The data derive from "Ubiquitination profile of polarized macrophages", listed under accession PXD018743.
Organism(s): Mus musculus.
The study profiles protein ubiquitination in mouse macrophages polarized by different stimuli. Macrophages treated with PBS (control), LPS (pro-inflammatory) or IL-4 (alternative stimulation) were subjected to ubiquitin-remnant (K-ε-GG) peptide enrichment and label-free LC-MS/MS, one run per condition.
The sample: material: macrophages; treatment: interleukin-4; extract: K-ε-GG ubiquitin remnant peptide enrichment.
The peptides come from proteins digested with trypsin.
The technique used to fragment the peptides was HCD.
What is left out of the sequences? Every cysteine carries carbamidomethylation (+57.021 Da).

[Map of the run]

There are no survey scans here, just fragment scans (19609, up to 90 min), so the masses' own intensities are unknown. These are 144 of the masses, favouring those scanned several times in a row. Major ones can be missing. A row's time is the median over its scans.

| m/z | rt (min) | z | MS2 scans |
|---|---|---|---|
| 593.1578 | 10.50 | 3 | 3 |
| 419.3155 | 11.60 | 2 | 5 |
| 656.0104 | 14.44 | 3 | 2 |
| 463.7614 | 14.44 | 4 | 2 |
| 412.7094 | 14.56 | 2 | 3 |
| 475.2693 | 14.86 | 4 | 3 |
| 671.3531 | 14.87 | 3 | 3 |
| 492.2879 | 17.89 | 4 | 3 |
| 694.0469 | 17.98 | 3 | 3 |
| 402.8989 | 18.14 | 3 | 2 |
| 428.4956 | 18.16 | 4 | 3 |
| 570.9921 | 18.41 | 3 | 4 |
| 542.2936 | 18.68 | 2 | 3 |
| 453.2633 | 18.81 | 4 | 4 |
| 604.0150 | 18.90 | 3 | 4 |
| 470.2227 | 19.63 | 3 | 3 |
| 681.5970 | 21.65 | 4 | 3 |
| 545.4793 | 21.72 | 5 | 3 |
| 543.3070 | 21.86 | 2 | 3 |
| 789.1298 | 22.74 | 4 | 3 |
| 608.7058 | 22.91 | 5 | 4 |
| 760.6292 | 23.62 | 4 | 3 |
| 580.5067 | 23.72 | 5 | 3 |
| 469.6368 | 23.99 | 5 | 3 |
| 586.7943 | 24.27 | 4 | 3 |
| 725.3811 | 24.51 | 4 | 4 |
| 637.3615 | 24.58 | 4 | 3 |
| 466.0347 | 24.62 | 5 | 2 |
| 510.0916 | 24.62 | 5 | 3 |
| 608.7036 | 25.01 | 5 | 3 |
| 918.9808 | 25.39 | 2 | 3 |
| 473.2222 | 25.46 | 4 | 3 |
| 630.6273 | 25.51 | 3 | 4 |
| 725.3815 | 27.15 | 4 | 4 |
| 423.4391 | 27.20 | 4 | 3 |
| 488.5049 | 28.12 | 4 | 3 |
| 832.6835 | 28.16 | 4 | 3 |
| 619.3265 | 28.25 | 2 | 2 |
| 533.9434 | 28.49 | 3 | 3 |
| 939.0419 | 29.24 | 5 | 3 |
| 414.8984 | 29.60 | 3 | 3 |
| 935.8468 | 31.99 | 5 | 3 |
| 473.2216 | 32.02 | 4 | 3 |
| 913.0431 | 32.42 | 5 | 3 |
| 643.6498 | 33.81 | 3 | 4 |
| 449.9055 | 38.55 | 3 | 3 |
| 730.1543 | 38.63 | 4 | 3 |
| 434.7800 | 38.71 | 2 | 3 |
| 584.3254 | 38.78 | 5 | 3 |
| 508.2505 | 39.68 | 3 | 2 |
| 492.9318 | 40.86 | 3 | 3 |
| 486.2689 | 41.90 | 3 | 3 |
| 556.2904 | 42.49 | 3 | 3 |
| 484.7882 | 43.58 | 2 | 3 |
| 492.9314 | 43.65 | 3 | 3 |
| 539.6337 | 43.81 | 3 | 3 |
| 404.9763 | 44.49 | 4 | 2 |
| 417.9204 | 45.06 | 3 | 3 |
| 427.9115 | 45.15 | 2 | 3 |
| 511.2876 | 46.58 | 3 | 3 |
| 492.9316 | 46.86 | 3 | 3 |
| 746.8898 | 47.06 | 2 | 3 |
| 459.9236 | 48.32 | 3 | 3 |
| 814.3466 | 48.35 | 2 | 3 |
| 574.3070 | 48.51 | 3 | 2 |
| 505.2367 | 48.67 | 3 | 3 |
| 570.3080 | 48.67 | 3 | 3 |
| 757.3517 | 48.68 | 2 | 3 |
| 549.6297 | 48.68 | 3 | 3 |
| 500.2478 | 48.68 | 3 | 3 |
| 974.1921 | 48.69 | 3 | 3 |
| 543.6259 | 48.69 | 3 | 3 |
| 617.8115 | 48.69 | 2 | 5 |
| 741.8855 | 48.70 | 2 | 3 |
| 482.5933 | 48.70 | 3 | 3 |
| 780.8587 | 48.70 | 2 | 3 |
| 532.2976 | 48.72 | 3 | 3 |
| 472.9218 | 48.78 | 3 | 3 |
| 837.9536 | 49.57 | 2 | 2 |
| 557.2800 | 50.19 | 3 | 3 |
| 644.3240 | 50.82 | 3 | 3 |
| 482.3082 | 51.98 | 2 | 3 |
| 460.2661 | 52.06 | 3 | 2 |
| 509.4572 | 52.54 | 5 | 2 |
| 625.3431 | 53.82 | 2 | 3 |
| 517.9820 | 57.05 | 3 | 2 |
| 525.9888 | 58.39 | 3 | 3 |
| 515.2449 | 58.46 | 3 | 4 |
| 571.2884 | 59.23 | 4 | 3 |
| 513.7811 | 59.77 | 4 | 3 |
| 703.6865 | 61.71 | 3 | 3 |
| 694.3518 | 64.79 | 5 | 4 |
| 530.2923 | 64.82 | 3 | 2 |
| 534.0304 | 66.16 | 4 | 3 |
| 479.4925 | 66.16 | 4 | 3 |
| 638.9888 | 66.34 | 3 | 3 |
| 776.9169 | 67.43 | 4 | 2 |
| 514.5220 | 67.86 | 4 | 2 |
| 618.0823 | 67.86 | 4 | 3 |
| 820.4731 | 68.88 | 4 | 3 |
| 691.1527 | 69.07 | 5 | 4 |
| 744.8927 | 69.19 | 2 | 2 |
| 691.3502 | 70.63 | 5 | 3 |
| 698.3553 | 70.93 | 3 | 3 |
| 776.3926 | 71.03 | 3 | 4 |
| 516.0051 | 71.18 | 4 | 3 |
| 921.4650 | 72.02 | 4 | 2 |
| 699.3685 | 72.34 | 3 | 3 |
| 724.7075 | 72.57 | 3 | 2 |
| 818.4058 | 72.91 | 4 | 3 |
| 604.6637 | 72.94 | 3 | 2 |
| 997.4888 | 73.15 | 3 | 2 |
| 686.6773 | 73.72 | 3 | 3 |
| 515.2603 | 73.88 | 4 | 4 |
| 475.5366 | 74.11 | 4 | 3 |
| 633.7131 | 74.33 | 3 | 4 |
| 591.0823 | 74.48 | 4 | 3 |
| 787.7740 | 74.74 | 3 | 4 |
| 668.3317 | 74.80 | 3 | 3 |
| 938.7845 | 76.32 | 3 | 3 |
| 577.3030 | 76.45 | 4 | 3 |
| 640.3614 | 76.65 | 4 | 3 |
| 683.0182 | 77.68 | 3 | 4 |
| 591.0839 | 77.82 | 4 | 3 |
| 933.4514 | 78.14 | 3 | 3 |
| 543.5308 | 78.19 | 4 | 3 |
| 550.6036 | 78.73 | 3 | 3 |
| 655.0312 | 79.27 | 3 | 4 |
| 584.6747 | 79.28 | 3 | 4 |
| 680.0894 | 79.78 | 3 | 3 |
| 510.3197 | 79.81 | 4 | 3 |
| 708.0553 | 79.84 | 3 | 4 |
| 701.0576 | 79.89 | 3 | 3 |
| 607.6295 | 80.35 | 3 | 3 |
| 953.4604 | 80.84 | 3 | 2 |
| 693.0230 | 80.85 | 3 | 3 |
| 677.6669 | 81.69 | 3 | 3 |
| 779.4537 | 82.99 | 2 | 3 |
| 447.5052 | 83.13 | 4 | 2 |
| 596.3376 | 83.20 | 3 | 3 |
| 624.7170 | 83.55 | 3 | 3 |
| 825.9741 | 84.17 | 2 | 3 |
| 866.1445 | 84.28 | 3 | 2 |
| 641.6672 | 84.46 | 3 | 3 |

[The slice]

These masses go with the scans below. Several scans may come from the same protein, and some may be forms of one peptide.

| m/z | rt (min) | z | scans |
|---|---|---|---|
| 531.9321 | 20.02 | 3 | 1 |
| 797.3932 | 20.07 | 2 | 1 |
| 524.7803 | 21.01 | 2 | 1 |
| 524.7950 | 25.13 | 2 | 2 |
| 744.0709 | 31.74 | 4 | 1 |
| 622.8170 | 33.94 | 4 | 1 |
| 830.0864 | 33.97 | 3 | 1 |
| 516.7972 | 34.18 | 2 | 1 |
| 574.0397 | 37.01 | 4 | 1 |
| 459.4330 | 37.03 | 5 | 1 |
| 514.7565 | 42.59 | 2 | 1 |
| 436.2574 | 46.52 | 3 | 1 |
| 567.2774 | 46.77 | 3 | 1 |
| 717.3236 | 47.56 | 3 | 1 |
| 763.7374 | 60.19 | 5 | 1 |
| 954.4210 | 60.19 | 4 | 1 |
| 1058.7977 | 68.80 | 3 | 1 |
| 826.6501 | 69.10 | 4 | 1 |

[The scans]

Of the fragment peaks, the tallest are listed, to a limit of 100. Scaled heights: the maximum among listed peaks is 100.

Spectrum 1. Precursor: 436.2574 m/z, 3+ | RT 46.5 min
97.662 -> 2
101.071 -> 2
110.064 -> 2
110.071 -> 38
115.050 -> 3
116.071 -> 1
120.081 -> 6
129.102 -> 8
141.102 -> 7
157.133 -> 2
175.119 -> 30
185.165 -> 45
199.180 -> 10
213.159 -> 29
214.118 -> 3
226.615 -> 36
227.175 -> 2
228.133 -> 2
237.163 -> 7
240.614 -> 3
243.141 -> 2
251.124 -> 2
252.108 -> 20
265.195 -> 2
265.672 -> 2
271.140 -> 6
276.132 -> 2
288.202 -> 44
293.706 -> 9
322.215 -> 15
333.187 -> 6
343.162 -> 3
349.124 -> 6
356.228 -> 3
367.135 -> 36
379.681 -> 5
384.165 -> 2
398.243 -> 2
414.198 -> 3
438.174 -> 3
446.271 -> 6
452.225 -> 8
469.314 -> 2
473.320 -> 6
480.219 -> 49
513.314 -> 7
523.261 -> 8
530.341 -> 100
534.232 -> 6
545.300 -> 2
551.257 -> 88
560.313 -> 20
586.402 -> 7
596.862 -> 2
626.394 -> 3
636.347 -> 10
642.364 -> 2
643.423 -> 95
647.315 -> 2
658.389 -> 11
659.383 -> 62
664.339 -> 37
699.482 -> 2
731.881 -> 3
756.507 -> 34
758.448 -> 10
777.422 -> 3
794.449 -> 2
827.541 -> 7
Top candidate: HNDIALLK[GG]IR, 0.99
Peak labels: 110.071 = imm(H), 175.119 = y1, 199.180 = internal-LL-CO, 227.175 = internal-LL, 240.614 = b4++, 252.108 = b2, 265.672 = y3++, 276.132 = b5++, 288.202 = y2, 322.215 = y4++, 343.162 = internal-NDI, 349.124 = b3-H2O, 356.228 = internal-LK[GG], 367.135 = b3, 414.198 = internal-NDIA, 452.225 = a4, 469.314 = internal-LLK[GG], 480.219 = b4, 513.314 = y3-NH3, 523.261 = a5, 530.341 = y3, 534.232 = b5-NH3, 551.257 = b5, 626.394 = y4-NH3, 636.347 = a6, 643.423 = y4, 647.315 = b6-NH3, 664.339 = b6, 756.507 = y5, 777.422 = b7, 827.541 = y6

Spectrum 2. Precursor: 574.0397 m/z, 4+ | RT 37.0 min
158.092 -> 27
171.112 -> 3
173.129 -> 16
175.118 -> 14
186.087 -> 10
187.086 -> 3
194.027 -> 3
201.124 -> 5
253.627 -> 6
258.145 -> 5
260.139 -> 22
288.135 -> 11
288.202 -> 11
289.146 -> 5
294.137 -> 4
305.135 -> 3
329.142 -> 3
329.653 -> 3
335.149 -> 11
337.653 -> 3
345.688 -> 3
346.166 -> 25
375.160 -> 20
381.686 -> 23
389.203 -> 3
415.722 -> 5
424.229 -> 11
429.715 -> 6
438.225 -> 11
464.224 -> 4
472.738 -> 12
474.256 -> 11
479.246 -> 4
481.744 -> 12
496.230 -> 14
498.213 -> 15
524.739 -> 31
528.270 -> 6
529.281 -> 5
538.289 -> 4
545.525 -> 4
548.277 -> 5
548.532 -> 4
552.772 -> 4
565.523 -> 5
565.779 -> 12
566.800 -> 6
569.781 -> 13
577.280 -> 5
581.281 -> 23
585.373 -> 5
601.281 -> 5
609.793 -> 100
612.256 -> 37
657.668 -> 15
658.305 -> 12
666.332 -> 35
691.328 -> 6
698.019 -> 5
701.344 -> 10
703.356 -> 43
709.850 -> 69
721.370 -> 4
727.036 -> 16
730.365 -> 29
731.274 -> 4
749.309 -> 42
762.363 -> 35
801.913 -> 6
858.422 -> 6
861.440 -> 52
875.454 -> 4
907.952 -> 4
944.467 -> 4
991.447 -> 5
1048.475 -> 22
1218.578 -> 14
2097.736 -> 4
Top candidate: NAHRPDAISLGLGK[GG]HNYCR, 0.99
Peak labels: 158.092 = a2, 171.112 = internal-LG, 173.129 = internal-IS-CO, 175.118 = y1, 186.087 = b2, 201.124 = internal-IS, 258.145 = internal-SLG, 305.135 = b3-H2O, 335.149 = y2, 337.653 = b6-NH3++, 346.166 = b6++, 375.160 = y5++, 381.686 = b7++, 429.715 = b8-NH3++, 438.225 = b8++, 472.738 = b9-H2O++, 479.246 = b4, 481.744 = b9++, 496.230 = y6++, 498.213 = y3, 524.739 = y7++, 529.281 = b10-H2O++, 538.289 = b10++, 545.525 = y18++++, 566.800 = b11++, 569.781 = p-NH3++++, 581.281 = y8++, 601.281 = y9-NH3++, 609.793 = y9++, 612.256 = y4, 657.668 = y16+++, 666.332 = y10++, 691.328 = b6, 701.344 = y11-NH3++, 703.356 = y17+++, 709.850 = y11++, 727.036 = y18+++, 749.309 = y5, 762.363 = b7, 801.913 = y13++, 858.422 = b8-NH3, 875.454 = b8, 907.952 = y15++, 944.467 = b9-H2O, 991.447 = y6, 1048.475 = y7, 1218.578 = y9

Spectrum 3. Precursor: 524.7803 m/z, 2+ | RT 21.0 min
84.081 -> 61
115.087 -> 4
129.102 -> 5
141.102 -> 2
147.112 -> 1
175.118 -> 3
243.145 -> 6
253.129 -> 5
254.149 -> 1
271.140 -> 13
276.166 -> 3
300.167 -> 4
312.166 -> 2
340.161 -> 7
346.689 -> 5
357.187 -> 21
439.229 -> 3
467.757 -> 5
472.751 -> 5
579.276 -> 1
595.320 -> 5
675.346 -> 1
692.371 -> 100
Top candidate: NK[GG]PGVYTR, 0.99
Peak labels: 175.118 = y1, 254.149 = internal-PGV, 276.166 = y2, 340.161 = b2-NH3, 346.689 = y6++, 357.187 = b2, 439.229 = y3, 467.757 = y7++, 595.320 = y5, 675.346 = y6-NH3, 692.371 = y6

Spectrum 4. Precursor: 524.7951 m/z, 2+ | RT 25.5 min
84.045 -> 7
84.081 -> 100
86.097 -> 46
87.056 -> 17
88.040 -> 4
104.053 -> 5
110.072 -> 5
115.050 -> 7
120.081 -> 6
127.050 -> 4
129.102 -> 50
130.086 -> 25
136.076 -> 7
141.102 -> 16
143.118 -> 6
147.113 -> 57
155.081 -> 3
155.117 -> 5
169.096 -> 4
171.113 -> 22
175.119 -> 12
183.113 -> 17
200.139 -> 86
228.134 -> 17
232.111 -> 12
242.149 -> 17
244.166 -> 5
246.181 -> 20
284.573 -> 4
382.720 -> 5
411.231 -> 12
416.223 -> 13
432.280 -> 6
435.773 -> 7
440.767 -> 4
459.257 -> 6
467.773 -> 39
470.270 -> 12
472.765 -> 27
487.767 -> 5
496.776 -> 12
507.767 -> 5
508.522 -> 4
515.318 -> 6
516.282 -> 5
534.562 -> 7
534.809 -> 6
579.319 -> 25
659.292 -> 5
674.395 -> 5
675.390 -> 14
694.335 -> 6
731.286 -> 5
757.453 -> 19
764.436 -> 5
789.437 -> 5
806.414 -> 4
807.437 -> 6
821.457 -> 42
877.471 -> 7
Top candidate: NLK[GG]M[Oxidation]SVVK, 0.99
Peak labels: 84.081 = imm(K-NH3), 86.097 = imm(L/I), 87.056 = a1, 104.053 = imm(M), 129.102 = y1-H2O, 130.086 = y1-NH3, 147.113 = y1, 200.139 = a2, 228.134 = b2, 246.181 = y2, 411.231 = y6++, 432.280 = y4, 435.773 = y7-CH4SO++, 459.257 = y7-NH3++, 467.773 = y7++, 470.270 = b3, 515.318 = y5-CH4SO, 516.282 = p-NH3++, 579.319 = y5, 757.453 = y6-CH4SO, 821.457 = y6

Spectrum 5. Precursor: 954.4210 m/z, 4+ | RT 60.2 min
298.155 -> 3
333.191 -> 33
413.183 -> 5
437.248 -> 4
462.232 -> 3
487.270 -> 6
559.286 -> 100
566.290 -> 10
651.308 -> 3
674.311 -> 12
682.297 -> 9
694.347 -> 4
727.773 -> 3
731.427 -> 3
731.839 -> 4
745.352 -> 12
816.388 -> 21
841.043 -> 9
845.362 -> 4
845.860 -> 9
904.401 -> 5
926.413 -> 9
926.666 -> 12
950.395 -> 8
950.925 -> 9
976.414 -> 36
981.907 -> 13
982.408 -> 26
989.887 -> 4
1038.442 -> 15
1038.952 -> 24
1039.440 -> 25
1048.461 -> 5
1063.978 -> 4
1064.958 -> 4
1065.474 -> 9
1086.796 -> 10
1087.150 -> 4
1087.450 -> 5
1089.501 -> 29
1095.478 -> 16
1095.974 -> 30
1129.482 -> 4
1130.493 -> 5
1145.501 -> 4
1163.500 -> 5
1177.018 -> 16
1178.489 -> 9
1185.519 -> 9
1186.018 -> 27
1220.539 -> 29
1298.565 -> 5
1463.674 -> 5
Top candidate: LVSHEQCM[Oxidation]QPHYYGSEINYK[GG]MLCAADPEWK, 0.99
Peak labels: 333.191 = y2, 413.183 = internal-PEW, 437.248 = b4, 462.232 = y3, 487.270 = internal-K[GG]ML, 559.286 = y4, 566.290 = b5, 674.311 = y5, 682.297 = b11++, 694.347 = b6, 731.839 = y11++, 745.352 = y6, 816.388 = y7, 845.362 = b13++, 976.414 = y8, 981.907 = b16++, 982.408 = b16++ isotope, 1038.442 = b17++, 1038.952 = b17++ isotope, 1065.474 = b9-CH4SO, 1089.501 = y9, 1095.478 = b18++, 1095.974 = b18++ isotope, 1129.482 = b9, 1130.493 = b9 isotope, 1177.018 = b19++, 1220.539 = y10

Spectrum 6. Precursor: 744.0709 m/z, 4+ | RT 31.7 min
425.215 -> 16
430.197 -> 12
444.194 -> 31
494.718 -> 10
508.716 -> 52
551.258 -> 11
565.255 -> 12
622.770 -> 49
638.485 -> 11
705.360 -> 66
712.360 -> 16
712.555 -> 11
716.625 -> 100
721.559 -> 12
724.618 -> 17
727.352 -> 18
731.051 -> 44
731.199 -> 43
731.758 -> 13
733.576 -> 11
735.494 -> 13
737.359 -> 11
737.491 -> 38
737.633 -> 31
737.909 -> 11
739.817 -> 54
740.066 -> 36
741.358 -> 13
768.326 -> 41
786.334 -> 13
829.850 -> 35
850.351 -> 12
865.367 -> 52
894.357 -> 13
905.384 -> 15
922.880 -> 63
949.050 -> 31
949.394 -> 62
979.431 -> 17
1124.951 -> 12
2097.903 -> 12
Top candidate: KFQGEHCEIDASK[GG]TCYHGNGDSYR, 0.90
Peak labels: 425.215 = y3, 444.194 = b7++, 508.716 = b8++, 565.255 = b9++, 622.770 = b10++, 727.352 = b6, 739.817 = p-NH3++++, 740.066 = p-NH3++++ isotope, 768.326 = y7, 786.334 = y12++, 829.850 = y13++, 850.351 = b21+++, 865.367 = y14++, 905.384 = y8, 922.880 = y15++, 949.050 = y23+++, 979.431 = y16++

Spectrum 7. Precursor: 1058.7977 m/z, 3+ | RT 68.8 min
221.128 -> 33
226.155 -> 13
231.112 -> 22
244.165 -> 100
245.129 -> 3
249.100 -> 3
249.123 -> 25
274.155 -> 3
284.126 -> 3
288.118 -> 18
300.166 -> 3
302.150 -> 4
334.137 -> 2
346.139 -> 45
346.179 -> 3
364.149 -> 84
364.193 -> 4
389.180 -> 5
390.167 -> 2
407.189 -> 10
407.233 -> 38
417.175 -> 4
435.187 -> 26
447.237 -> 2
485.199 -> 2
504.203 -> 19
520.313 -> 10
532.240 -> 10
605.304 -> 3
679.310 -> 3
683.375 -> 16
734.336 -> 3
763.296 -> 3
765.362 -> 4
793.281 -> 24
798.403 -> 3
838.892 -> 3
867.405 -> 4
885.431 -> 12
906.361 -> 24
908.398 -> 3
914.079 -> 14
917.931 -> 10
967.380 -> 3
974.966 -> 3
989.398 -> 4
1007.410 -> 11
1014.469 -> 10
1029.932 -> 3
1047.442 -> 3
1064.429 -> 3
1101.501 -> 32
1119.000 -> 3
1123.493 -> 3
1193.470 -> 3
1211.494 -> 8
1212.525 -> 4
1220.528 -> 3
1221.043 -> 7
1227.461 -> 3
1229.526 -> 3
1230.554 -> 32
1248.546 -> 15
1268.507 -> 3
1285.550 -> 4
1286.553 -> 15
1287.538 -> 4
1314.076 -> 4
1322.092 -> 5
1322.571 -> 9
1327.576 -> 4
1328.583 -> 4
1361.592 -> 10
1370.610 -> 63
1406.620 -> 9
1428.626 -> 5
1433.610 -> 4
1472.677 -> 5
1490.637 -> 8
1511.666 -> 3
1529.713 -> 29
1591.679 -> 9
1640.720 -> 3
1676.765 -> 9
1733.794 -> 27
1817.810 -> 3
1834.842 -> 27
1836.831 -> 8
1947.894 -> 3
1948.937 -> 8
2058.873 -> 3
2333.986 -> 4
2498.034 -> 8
Top candidate: FTDAPFGSDCEITGFGK[GG]ESESDYLYPK, 0.99
Peak labels: 221.128 = a2, 226.155 = y2-H2O, 231.112 = b2-H2O, 244.165 = y2, 245.129 = internal-PF, 249.123 = b2, 284.126 = internal-DAP, 288.118 = internal-TDA, 300.166 = internal-GK[GG], 302.150 = internal-PFG, 346.139 = b3-H2O, 364.149 = b3, 389.180 = internal-PFGS, 407.189 = a4, 407.233 = y3, 417.175 = b4-H2O, 435.187 = b4, 447.237 = internal-FGK[GG], 520.313 = y4, 532.240 = b5, 679.310 = b6, 683.375 = y5, 765.362 = y12++, 798.403 = y6, 838.892 = y13++, 867.405 = y14++, 885.431 = y7, 917.931 = y15++, 1014.469 = y8, 1101.501 = y9, 1119.000 = y18++, 1212.525 = y10-H2O, 1227.461 = b11, 1230.554 = y10, 1248.546 = y21++, 1322.092 = y22++, 1361.592 = y23-H2O++, 1370.610 = y23++, 1472.677 = y11, 1529.713 = y12, 1676.765 = y13, 1733.794 = y14, 1817.810 = y15-NH3, 1834.842 = y15, 2333.986 = y19-H2O

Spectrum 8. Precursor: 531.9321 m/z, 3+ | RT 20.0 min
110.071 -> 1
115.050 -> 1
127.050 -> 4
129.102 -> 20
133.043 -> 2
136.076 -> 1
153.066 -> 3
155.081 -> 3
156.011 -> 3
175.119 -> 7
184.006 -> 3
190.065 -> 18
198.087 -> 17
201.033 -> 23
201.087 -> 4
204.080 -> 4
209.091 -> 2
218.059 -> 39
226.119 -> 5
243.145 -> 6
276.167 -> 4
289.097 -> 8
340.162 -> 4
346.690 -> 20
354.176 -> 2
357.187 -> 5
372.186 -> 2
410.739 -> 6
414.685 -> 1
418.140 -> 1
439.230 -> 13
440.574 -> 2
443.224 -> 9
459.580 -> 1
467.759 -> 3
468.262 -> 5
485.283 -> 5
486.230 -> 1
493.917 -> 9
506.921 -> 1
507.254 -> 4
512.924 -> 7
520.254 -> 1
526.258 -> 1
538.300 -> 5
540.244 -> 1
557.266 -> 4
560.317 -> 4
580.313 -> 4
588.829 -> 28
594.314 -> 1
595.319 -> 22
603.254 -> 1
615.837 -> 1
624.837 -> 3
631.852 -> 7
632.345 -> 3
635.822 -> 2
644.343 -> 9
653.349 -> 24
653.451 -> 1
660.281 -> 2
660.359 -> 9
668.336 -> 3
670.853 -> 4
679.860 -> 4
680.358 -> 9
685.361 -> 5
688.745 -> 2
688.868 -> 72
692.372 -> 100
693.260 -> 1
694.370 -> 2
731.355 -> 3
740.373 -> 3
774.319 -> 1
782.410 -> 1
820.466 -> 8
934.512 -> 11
Against scan 3, the neutral mass is about 545.23 Da heavier. Shared peaks include that scan's y1, y2, y3, y5, y6 and y6++.
Top candidate: GCAEK[GG]NKPGVYTR, 0.99
Peak labels: 133.043 = imm(C(cam)), 136.076 = imm(Y), 155.081 = internal-PG, 175.119 = y1, 190.065 = a2, 201.087 = internal-AE, 218.059 = b2, 243.145 = internal-NK, 276.167 = y2, 289.097 = b3, 346.690 = y6++, 354.176 = internal-EK[GG]-H2O, 357.187 = internal-K[GG]N, 372.186 = internal-EK[GG], 410.739 = y7++, 418.140 = b4, 439.230 = y3, 443.224 = internal-AEK[GG], 459.580 = y11+++, 467.759 = y8++, 485.283 = internal-K[GG]NK, 486.230 = internal-EK[GG]N, 512.924 = y12+++, 526.258 = p-NH3+++, 538.300 = y4, 557.266 = internal-AEK[GG]N, 580.313 = y9-NH3++, 588.829 = y9++, 595.319 = y5, 603.254 = internal-CAEK[GG], 644.343 = y10-H2O++, 653.349 = y10++, 660.281 = b5, 679.860 = y11-H2O++, 680.358 = y11-NH3++, 688.868 = y11++, 692.372 = y6, 774.319 = b6, 820.466 = y7, 934.512 = y8

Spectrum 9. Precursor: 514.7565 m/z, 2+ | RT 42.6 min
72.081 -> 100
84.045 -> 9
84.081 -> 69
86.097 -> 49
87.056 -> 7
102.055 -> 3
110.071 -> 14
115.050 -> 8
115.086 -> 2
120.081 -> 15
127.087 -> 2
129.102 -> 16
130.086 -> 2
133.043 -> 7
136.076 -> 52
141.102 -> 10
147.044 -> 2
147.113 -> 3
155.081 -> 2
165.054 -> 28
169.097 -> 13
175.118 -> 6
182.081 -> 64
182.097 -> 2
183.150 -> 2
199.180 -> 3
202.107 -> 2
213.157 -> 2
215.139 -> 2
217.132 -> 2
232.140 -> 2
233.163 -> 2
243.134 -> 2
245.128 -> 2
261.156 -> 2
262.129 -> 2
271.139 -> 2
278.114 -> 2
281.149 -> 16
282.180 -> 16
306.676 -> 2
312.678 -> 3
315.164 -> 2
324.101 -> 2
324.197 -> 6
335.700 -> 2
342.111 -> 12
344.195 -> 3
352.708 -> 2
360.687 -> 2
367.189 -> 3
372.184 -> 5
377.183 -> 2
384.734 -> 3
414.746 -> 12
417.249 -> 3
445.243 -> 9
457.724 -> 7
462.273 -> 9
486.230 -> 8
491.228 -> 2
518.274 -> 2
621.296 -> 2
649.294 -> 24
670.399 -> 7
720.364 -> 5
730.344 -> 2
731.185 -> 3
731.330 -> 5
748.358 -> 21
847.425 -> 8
Top candidate: K[GG]ENYVVY, 0.98
Peak labels: 72.081 = imm(V), 84.045 = imm(E-H2O), 87.056 = imm(N), 102.055 = imm(E), 136.076 = imm(Y), 182.081 = y1, 278.114 = internal-NY, 281.149 = y2, 344.195 = a2, 372.184 = b2, 377.183 = internal-NYV, 486.230 = b3, 621.296 = a4, 649.294 = b4, 720.364 = a5, 730.344 = b5-H2O, 731.330 = b5-NH3, 748.358 = b5, 847.425 = b6

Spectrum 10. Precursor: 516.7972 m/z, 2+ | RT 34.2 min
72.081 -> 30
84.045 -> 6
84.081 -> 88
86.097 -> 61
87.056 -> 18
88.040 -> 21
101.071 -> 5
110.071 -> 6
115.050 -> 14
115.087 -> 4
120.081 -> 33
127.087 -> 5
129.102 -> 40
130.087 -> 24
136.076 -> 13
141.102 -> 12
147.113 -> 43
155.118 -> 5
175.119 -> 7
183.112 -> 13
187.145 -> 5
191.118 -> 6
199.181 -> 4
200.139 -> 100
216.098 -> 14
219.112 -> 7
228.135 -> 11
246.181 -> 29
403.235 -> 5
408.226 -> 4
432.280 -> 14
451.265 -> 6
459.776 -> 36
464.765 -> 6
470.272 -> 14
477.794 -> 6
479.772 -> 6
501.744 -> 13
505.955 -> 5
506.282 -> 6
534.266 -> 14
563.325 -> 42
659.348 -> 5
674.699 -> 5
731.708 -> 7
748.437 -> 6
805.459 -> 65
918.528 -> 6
Compared with scan 4, the neutral mass is about 16.00 Da lighter. Recurring here: that scan's b2, b3, y1, y2 and y4. Moved by the same mass, divided by the ion's charge: scan 4's y5 to 563.325, y6 to 805.459, y6++ to 403.235, y7++ to 459.776.
Top candidate: NLK[GG]MSVVK, 0.99
Peak labels: 72.081 = imm(V), 84.081 = imm(K-NH3), 86.097 = imm(L/I), 87.056 = a1, 129.102 = y1-H2O, 130.087 = y1-NH3, 147.113 = y1, 200.139 = a2, 228.135 = b2, 246.181 = y2, 403.235 = y6++, 432.280 = y4, 451.265 = y7-NH3++, 459.776 = y7++, 470.272 = b3, 563.325 = y5, 805.459 = y6

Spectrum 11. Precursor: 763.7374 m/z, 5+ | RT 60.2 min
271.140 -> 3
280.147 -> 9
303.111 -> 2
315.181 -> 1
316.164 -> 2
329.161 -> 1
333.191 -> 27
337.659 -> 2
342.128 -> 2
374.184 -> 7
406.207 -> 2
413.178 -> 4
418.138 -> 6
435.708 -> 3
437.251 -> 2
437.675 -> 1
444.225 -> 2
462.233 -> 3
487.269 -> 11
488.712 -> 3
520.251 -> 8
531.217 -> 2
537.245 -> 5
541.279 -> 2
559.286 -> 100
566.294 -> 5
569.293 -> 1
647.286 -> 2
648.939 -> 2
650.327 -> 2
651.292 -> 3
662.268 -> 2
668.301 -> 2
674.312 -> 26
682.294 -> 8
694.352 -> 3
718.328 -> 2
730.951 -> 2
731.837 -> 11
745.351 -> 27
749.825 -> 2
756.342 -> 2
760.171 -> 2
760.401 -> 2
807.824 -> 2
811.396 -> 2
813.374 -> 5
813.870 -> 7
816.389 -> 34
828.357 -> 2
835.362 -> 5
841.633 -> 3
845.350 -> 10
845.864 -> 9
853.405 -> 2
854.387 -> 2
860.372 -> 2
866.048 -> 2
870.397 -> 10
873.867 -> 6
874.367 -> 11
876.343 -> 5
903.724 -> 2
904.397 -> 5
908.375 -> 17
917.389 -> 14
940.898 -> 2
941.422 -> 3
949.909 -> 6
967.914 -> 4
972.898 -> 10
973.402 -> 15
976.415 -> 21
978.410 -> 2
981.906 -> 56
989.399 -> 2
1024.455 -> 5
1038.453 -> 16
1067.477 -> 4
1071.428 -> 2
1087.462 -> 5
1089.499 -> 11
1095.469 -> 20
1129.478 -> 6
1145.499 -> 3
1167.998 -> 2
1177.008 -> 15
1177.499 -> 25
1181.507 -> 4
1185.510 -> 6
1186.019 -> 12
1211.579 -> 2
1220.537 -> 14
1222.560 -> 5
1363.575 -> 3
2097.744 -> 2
Same neutral mass as scan 5, at another charge and at about the same time. Recurring here: that scan's y4, y5, y6, y7, y8, y9, y10 and y11++.
Top candidate: LVSHEQCM[Oxidation]QPHYYGSEINYK[GG]MLCAADPEWK, 0.99
Peak labels: 271.140 = y4-H2O++, 280.147 = y4++, 303.111 = internal-CAA, 315.181 = y2-H2O, 316.164 = y2-NH3, 333.191 = y2, 337.659 = y5++, 342.128 = internal-DPE, 374.184 = internal-K[GG]M, 406.207 = internal-YK[GG], 413.178 = internal-PEW, 418.138 = internal-EQC, 437.251 = b4, 444.225 = y3-H2O, 462.233 = y3, 487.269 = internal-K[GG]ML, 488.712 = y8++, 520.251 = internal-NYK[GG], 537.245 = internal-YK[GG]M, 541.279 = y4-H2O, 559.286 = y4, 566.294 = b5, 650.327 = internal-YK[GG]ML, 651.292 = internal-NYK[GG]M, 674.312 = y5, 682.294 = b11++, 694.352 = b6, 731.837 = y11++, 745.351 = y6, 813.374 = y12++, 813.870 = y12++ isotope, 816.389 = y7, 845.350 = b13++, 854.387 = b7, 870.397 = y13++, 873.867 = b14++, 874.367 = b14++ isotope, 908.375 = b15-H2O++, 917.389 = b15++, 972.898 = b16-H2O++, 973.402 = b16-NH3++, 976.415 = y8, 981.906 = b16++, 1038.453 = b17++, 1089.499 = y9, 1095.469 = b18++, 1129.478 = b9, 1167.998 = b19-H2O++, 1177.008 = b19++, 1220.537 = y10, 1363.575 = b11

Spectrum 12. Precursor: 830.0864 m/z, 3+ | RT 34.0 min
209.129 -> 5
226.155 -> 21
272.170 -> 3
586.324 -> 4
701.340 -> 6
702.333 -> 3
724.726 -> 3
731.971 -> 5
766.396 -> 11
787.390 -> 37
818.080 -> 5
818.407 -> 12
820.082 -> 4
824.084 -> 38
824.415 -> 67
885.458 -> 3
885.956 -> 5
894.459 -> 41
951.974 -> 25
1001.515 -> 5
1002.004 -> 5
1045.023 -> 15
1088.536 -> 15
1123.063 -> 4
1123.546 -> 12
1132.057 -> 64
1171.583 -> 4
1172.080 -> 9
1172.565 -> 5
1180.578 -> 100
Top candidate: KPSSSVDQQGFQCGQK[GG]ALRPR, 0.90
Peak labels: 209.129 = b2-NH3, 226.155 = b2, 272.170 = y2, 586.324 = b6, 701.340 = b7, 766.396 = y12++, 787.390 = y20+++, 824.084 = p-H2O+++, 824.415 = p-NH3+++, 885.956 = y14-NH3++, 894.459 = y14++, 951.974 = y15++, 1001.515 = y16++, 1045.023 = y17++, 1088.536 = y18++, 1123.063 = y19-H2O++, 1123.546 = y19-NH3++, 1132.057 = y19++, 1171.583 = y20-H2O++, 1172.080 = y20-NH3++, 1180.578 = y20++

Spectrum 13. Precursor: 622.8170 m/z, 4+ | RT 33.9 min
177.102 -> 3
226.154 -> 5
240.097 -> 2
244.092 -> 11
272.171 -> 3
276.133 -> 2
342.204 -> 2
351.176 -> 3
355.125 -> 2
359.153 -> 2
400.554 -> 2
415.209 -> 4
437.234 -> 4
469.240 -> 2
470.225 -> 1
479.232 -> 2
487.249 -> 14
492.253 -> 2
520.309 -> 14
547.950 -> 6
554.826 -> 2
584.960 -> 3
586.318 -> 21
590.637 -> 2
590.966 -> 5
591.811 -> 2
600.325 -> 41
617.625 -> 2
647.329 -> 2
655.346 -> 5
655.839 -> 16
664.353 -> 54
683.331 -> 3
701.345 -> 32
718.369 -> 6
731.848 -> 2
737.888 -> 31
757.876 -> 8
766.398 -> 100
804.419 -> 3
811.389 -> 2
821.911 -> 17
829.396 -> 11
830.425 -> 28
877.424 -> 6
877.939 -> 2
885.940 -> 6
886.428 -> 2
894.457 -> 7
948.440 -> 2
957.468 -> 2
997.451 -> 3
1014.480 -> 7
Same neutral mass as scan 12, in a different charge state and at about the same time. The peaks in common include that scan's b2, b6, b7, y2, y12++ and y14++.
Top candidate: KPSSSVDQQGFQCGQK[GG]ALRPR, 0.99
Peak labels: 226.154 = b2, 244.092 = internal-DQ, 272.171 = y2, 276.133 = internal-FQ, 351.176 = b7++, 359.153 = internal-PSSS, 400.554 = y9+++, 415.209 = b8++, 469.240 = b5-H2O, 470.225 = b5-NH3, 479.232 = b9++, 487.249 = b5, 492.253 = y11+++, 520.309 = y8++, 586.318 = b6, 591.811 = y9-NH3++, 600.325 = y9++, 655.839 = y10-NH3++, 664.353 = y10++, 683.331 = b7-H2O, 701.345 = b7, 737.888 = y11++, 757.876 = y12-NH3++, 766.398 = y12++, 811.389 = b8-H2O, 821.911 = y13-NH3++, 829.396 = b8, 830.425 = y13++, 885.940 = y14-NH3++, 894.457 = y14++, 957.468 = b9, 997.451 = b10-NH3, 1014.480 = b10

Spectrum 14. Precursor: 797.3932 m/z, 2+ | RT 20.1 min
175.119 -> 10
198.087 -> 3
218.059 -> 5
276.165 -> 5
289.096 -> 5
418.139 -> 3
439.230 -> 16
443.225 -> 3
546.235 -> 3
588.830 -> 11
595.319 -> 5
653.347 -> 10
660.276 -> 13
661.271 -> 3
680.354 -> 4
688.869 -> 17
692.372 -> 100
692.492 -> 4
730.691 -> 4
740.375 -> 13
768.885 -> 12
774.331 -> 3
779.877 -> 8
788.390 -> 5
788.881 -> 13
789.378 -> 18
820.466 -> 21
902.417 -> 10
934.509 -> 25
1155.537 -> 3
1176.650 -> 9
The same neutral mass as scan 8, in a different charge state and at about the same time. The peaks in common include that scan's y3, y5, y6, y7, y8, y9++, y10++ and y11++.
Top candidate: GCAEK[GG]NKPGVYTR, 0.85; GCAEKNK[GG]PGVYTR, 0.15
The site of the modification is ambiguous.
Peak labels (top candidate): 175.119 = y1, 218.059 = b2, 276.165 = y2, 289.096 = b3, 418.139 = b4, 439.230 = y3, 443.225 = internal-AEK[GG], 588.830 = y9++, 595.319 = y5, 653.347 = y10++, 660.276 = b5, 680.354 = y11-NH3++, 688.869 = y11++, 692.372 = y6, 768.885 = y12++, 788.390 = p-H2O++, 788.881 = p-NH3++, 789.378 = p-NH3++ isotope, 820.466 = y7, 902.417 = b7, 934.509 = y8, 1176.650 = y9

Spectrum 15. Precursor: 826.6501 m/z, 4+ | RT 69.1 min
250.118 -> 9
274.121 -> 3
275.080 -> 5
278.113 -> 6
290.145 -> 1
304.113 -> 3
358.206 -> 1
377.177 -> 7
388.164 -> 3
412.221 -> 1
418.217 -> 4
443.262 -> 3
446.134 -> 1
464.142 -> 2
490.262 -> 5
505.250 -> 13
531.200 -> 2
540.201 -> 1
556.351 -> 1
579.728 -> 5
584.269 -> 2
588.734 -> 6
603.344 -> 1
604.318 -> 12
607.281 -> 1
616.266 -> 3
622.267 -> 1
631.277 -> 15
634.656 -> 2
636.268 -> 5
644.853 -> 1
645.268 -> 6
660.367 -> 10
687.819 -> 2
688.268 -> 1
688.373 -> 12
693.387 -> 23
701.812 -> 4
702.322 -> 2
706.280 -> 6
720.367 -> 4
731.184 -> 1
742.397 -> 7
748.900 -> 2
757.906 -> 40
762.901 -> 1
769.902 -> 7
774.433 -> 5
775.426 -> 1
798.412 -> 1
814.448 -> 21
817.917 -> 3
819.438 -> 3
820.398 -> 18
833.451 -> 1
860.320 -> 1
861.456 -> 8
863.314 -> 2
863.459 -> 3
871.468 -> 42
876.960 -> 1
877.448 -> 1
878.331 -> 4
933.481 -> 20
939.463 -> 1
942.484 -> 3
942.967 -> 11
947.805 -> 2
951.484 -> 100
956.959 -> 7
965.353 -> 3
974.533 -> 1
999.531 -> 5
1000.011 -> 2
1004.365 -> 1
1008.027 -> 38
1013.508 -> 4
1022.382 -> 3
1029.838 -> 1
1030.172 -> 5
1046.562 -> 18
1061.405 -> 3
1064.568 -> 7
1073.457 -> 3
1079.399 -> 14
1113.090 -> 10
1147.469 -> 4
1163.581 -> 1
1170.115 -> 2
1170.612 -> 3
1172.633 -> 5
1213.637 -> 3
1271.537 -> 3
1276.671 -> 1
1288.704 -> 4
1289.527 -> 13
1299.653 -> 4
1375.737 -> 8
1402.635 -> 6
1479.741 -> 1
Top candidate: TDSCK[GG]GDSGGPLICNIEGRPTLSGIVSWGR, 0.99
Peak labels: 274.121 = internal-IC, 275.080 = internal-CN, 304.113 = b3, 388.164 = internal-ICN, 418.217 = y3, 446.134 = b4-H2O, 464.142 = b4, 505.250 = y4, 531.200 = b10-H2O++, 540.201 = b10++, 579.728 = b11-H2O++, 588.734 = b11++, 604.318 = y5, 634.656 = y17+++, 636.268 = b12-H2O++, 645.268 = b12++, 688.268 = b5-H2O, 693.387 = y13++, 701.812 = b13++, 706.280 = b5, 742.397 = y20+++, 748.900 = y14-H2O++, 757.906 = y14++, 774.433 = y7, 814.448 = y15++, 860.320 = b7-H2O, 861.456 = y8, 871.468 = y16++, 878.331 = b7, 942.484 = y17-H2O++, 942.967 = y17-NH3++, 951.484 = y17++, 965.353 = b8, 974.533 = y9, 1004.365 = b9-H2O, 1008.027 = y18++, 1022.382 = b9, 1029.838 = y28+++, 1061.405 = b10-H2O, 1064.568 = y19++, 1079.399 = b10, 1113.090 = y20++, 1170.115 = y22++, 1170.612 = y22++ isotope, 1172.633 = y11, 1213.637 = y23++, 1271.537 = b12-H2O, 1289.527 = b12, 1299.653 = y25++, 1402.635 = b13

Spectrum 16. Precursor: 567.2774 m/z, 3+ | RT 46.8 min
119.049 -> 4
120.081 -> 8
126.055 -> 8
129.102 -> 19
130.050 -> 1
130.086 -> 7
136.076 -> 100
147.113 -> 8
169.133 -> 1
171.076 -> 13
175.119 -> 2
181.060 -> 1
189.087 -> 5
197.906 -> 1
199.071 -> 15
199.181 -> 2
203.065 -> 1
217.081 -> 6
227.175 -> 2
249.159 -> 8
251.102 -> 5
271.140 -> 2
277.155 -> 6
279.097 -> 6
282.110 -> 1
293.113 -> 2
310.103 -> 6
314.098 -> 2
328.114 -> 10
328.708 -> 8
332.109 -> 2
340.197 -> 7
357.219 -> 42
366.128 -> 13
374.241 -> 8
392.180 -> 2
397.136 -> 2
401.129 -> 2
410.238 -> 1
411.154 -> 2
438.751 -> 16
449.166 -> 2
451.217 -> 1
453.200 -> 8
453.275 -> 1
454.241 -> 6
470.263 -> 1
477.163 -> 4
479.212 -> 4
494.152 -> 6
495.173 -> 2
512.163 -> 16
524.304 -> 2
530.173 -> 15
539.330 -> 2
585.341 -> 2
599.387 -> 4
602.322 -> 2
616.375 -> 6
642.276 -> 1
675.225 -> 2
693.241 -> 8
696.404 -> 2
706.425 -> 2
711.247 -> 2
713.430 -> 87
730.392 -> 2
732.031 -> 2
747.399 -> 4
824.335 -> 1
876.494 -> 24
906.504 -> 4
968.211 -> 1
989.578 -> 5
Top candidate: ESESDYLYPK[GG]NLK, 0.99
Peak labels: 129.102 = y1-H2O, 130.086 = y1-NH3, 136.076 = imm(Y), 147.113 = y1, 189.087 = a2, 199.071 = b2-H2O, 203.065 = internal-SD, 217.081 = b2, 249.159 = internal-YL-CO, 251.102 = internal-DY-CO, 277.155 = internal-YL, 279.097 = internal-DY, 314.098 = internal-ESD-H2O, 328.114 = b3-H2O, 332.109 = internal-ESD, 340.197 = internal-PK[GG], 357.219 = y5++, 366.128 = internal-SDY, 374.241 = y3, 392.180 = internal-DYL, 438.751 = y6++, 454.241 = internal-PK[GG]N, 479.212 = internal-SDYL, 495.173 = internal-ESDY, 530.173 = b5-H2O, 616.375 = y4, 693.241 = b6-H2O, 696.404 = y5-NH3, 711.247 = b6, 713.430 = y5, 824.335 = b7, 876.494 = y6, 989.578 = y7

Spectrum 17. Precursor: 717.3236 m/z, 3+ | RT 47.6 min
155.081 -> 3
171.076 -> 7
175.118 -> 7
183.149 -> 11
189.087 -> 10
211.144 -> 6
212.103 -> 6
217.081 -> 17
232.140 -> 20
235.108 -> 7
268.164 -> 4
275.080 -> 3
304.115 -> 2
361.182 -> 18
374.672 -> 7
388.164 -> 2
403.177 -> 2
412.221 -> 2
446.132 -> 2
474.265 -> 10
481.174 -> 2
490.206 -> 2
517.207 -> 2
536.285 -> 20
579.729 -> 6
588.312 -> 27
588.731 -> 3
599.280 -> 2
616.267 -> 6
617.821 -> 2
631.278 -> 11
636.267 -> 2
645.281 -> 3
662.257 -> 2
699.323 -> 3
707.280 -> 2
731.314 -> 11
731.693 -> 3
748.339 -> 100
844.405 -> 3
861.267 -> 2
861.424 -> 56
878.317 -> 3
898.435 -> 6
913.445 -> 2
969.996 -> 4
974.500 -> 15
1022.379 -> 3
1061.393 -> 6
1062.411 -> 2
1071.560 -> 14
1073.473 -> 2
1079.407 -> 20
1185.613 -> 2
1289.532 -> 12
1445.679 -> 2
Compared with scan 15, this peptide measures about 1153.62 Da lighter. Shared peaks include that scan's b3, b7, b9, b10, b11++, b12 and b12++. Moved by the same mass, divided by the ion's charge: scan 15's y17++ to 374.672 (y6++ here), y20++ to 536.285 (y9++ here).
Top candidate: TDSCK[GG]GDSGGPLICNIEGR, 0.99
Peak labels: 155.081 = internal-GP, 175.118 = y1, 183.149 = internal-PL-CO, 189.087 = a2, 211.144 = internal-PL, 212.103 = internal-GGP, 217.081 = b2, 232.140 = y2, 268.164 = internal-GPL, 275.080 = internal-CN, 304.115 = b3, 361.182 = y3, 374.672 = y6++, 388.164 = internal-ICN, 403.177 = internal-CK[GG], 446.132 = b4-H2O, 474.265 = y4, 490.206 = internal-SCK[GG], 517.207 = internal-CNIE, 536.285 = y9++, 579.729 = b11-H2O++, 588.312 = y5, 588.731 = b11++, 636.267 = b12-H2O++, 645.281 = b12++, 731.314 = y6-NH3, 748.339 = y6, 844.405 = y7-NH3, 861.424 = y7, 878.317 = b7, 974.500 = y8, 1022.379 = b9, 1061.393 = b10-H2O, 1071.560 = y9, 1079.407 = b10, 1185.613 = y11, 1289.532 = b12

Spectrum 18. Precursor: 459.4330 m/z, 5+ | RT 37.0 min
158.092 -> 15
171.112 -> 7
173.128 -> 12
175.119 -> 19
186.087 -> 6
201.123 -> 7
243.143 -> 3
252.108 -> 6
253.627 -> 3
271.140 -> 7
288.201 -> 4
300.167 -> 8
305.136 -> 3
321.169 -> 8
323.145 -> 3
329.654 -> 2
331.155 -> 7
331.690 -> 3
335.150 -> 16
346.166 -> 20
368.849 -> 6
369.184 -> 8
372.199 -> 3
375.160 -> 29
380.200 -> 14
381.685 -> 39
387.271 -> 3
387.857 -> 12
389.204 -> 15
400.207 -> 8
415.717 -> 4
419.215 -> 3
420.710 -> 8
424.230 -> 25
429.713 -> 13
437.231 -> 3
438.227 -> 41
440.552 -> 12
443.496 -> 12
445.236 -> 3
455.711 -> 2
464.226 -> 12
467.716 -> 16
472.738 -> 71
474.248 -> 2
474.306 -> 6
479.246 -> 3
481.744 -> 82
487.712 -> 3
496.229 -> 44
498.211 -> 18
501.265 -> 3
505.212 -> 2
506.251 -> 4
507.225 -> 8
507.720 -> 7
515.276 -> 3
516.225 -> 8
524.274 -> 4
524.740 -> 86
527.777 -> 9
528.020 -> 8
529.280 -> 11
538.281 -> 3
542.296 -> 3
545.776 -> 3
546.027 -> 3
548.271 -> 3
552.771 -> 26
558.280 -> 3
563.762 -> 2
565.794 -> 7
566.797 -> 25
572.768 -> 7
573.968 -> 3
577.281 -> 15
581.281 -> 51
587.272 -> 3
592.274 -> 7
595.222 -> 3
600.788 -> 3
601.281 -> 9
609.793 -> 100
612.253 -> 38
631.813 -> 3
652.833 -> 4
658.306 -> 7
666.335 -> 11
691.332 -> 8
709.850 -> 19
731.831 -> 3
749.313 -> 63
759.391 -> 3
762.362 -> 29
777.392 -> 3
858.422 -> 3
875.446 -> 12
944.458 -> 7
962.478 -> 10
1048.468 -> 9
The same neutral mass as scan 2, at another charge and at about the same time. The peaks in common include scan 2's y5++, y6++, y7, y7++, y8++, y9++, y10++ and y11++.
Top candidate: NAHRPDAISLGLGK[GG]HNYCR, 0.99
Peak labels: 158.092 = a2, 171.112 = internal-LG, 173.128 = internal-IS-CO, 175.119 = y1, 186.087 = b2, 201.123 = internal-IS, 252.108 = internal-HN, 300.167 = internal-GK[GG], 305.136 = b3-H2O, 323.145 = b3, 331.155 = y6+++, 335.150 = y2, 346.166 = b6++, 375.160 = y5++, 380.200 = internal-K[GG]H, 381.685 = b7++, 387.857 = y8+++, 429.713 = b8-NH3++, 438.227 = b8++, 472.738 = b9-H2O++, 479.246 = b4, 481.744 = b9++, 487.712 = y6-NH3++, 496.229 = y6++, 498.211 = y3, 516.225 = y7-NH3++, 524.740 = y7++, 529.280 = b10-H2O++, 538.281 = b10++, 566.797 = b11++, 572.768 = y8-NH3++, 581.281 = y8++, 595.222 = y4-NH3, 601.281 = y9-NH3++, 609.793 = y9++, 612.253 = y4, 666.335 = y10++, 691.332 = b6, 709.850 = y11++, 749.313 = y5, 762.362 = b7, 858.422 = b8-NH3, 875.446 = b8, 944.458 = b9-H2O, 962.478 = b9, 1048.468 = y7

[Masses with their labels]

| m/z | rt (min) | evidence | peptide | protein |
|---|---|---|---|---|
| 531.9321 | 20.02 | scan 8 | GCAEK[GG]NKPGVYTR | Plau |
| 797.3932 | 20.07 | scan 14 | GCAEK[GG]NKPGVYTR (site uncertain) | Plau |
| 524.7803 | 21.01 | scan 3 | NK[GG]PGVYTR | Plau (or a close relative) |
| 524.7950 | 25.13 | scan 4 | NLK[GG]M[Oxidation]SVVK | Plau |
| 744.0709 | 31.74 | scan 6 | KFQGEHCEIDASK[GG]TCYHGNGDSYR | Plau |
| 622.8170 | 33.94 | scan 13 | KPSSSVDQQGFQCGQK[GG]ALRPR | Plau |
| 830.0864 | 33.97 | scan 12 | KPSSSVDQQGFQCGQK[GG]ALRPR | Plau |
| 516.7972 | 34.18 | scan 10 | NLK[GG]MSVVK | Plau |
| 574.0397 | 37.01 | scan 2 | NAHRPDAISLGLGK[GG]HNYCR | Plau |
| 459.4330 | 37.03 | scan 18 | NAHRPDAISLGLGK[GG]HNYCR | Plau |
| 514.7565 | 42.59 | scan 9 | K[GG]ENYVVY | Plau |
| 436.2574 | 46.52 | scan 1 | HNDIALLK[GG]IR | Plau |
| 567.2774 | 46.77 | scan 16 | ESESDYLYPK[GG]NLK | Plau |
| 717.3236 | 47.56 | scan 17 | TDSCK[GG]GDSGGPLICNIEGR | Plau |
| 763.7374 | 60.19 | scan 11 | LVSHEQCM[Oxidation]QPHYYGSEINYK[GG]MLCAADPEWK | Plau |
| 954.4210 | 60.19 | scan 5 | LVSHEQCM[Oxidation]QPHYYGSEINYK[GG]MLCAADPEWK | Plau |
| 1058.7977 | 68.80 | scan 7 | FTDAPFGSDCEITGFGK[GG]ESESDYLYPK | Plau |
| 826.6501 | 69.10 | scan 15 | TDSCK[GG]GDSGGPLICNIEGRPTLSGIVSWGR | Plau |

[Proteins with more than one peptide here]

- Scans 1, 2, 3, 4, 5, 6, 7, 8, 9, 10, 11, 12, 13, 14, 15, 16, 17 and 18: 13 peptides of Urokinase-type plasminogen activator (Plau, P06869). These scans cover residues 57-80, 106-124, 157-177, 234-240, 275-284 and 306-413 of its 433 residues. 1 of the peptides could also come from a close relative.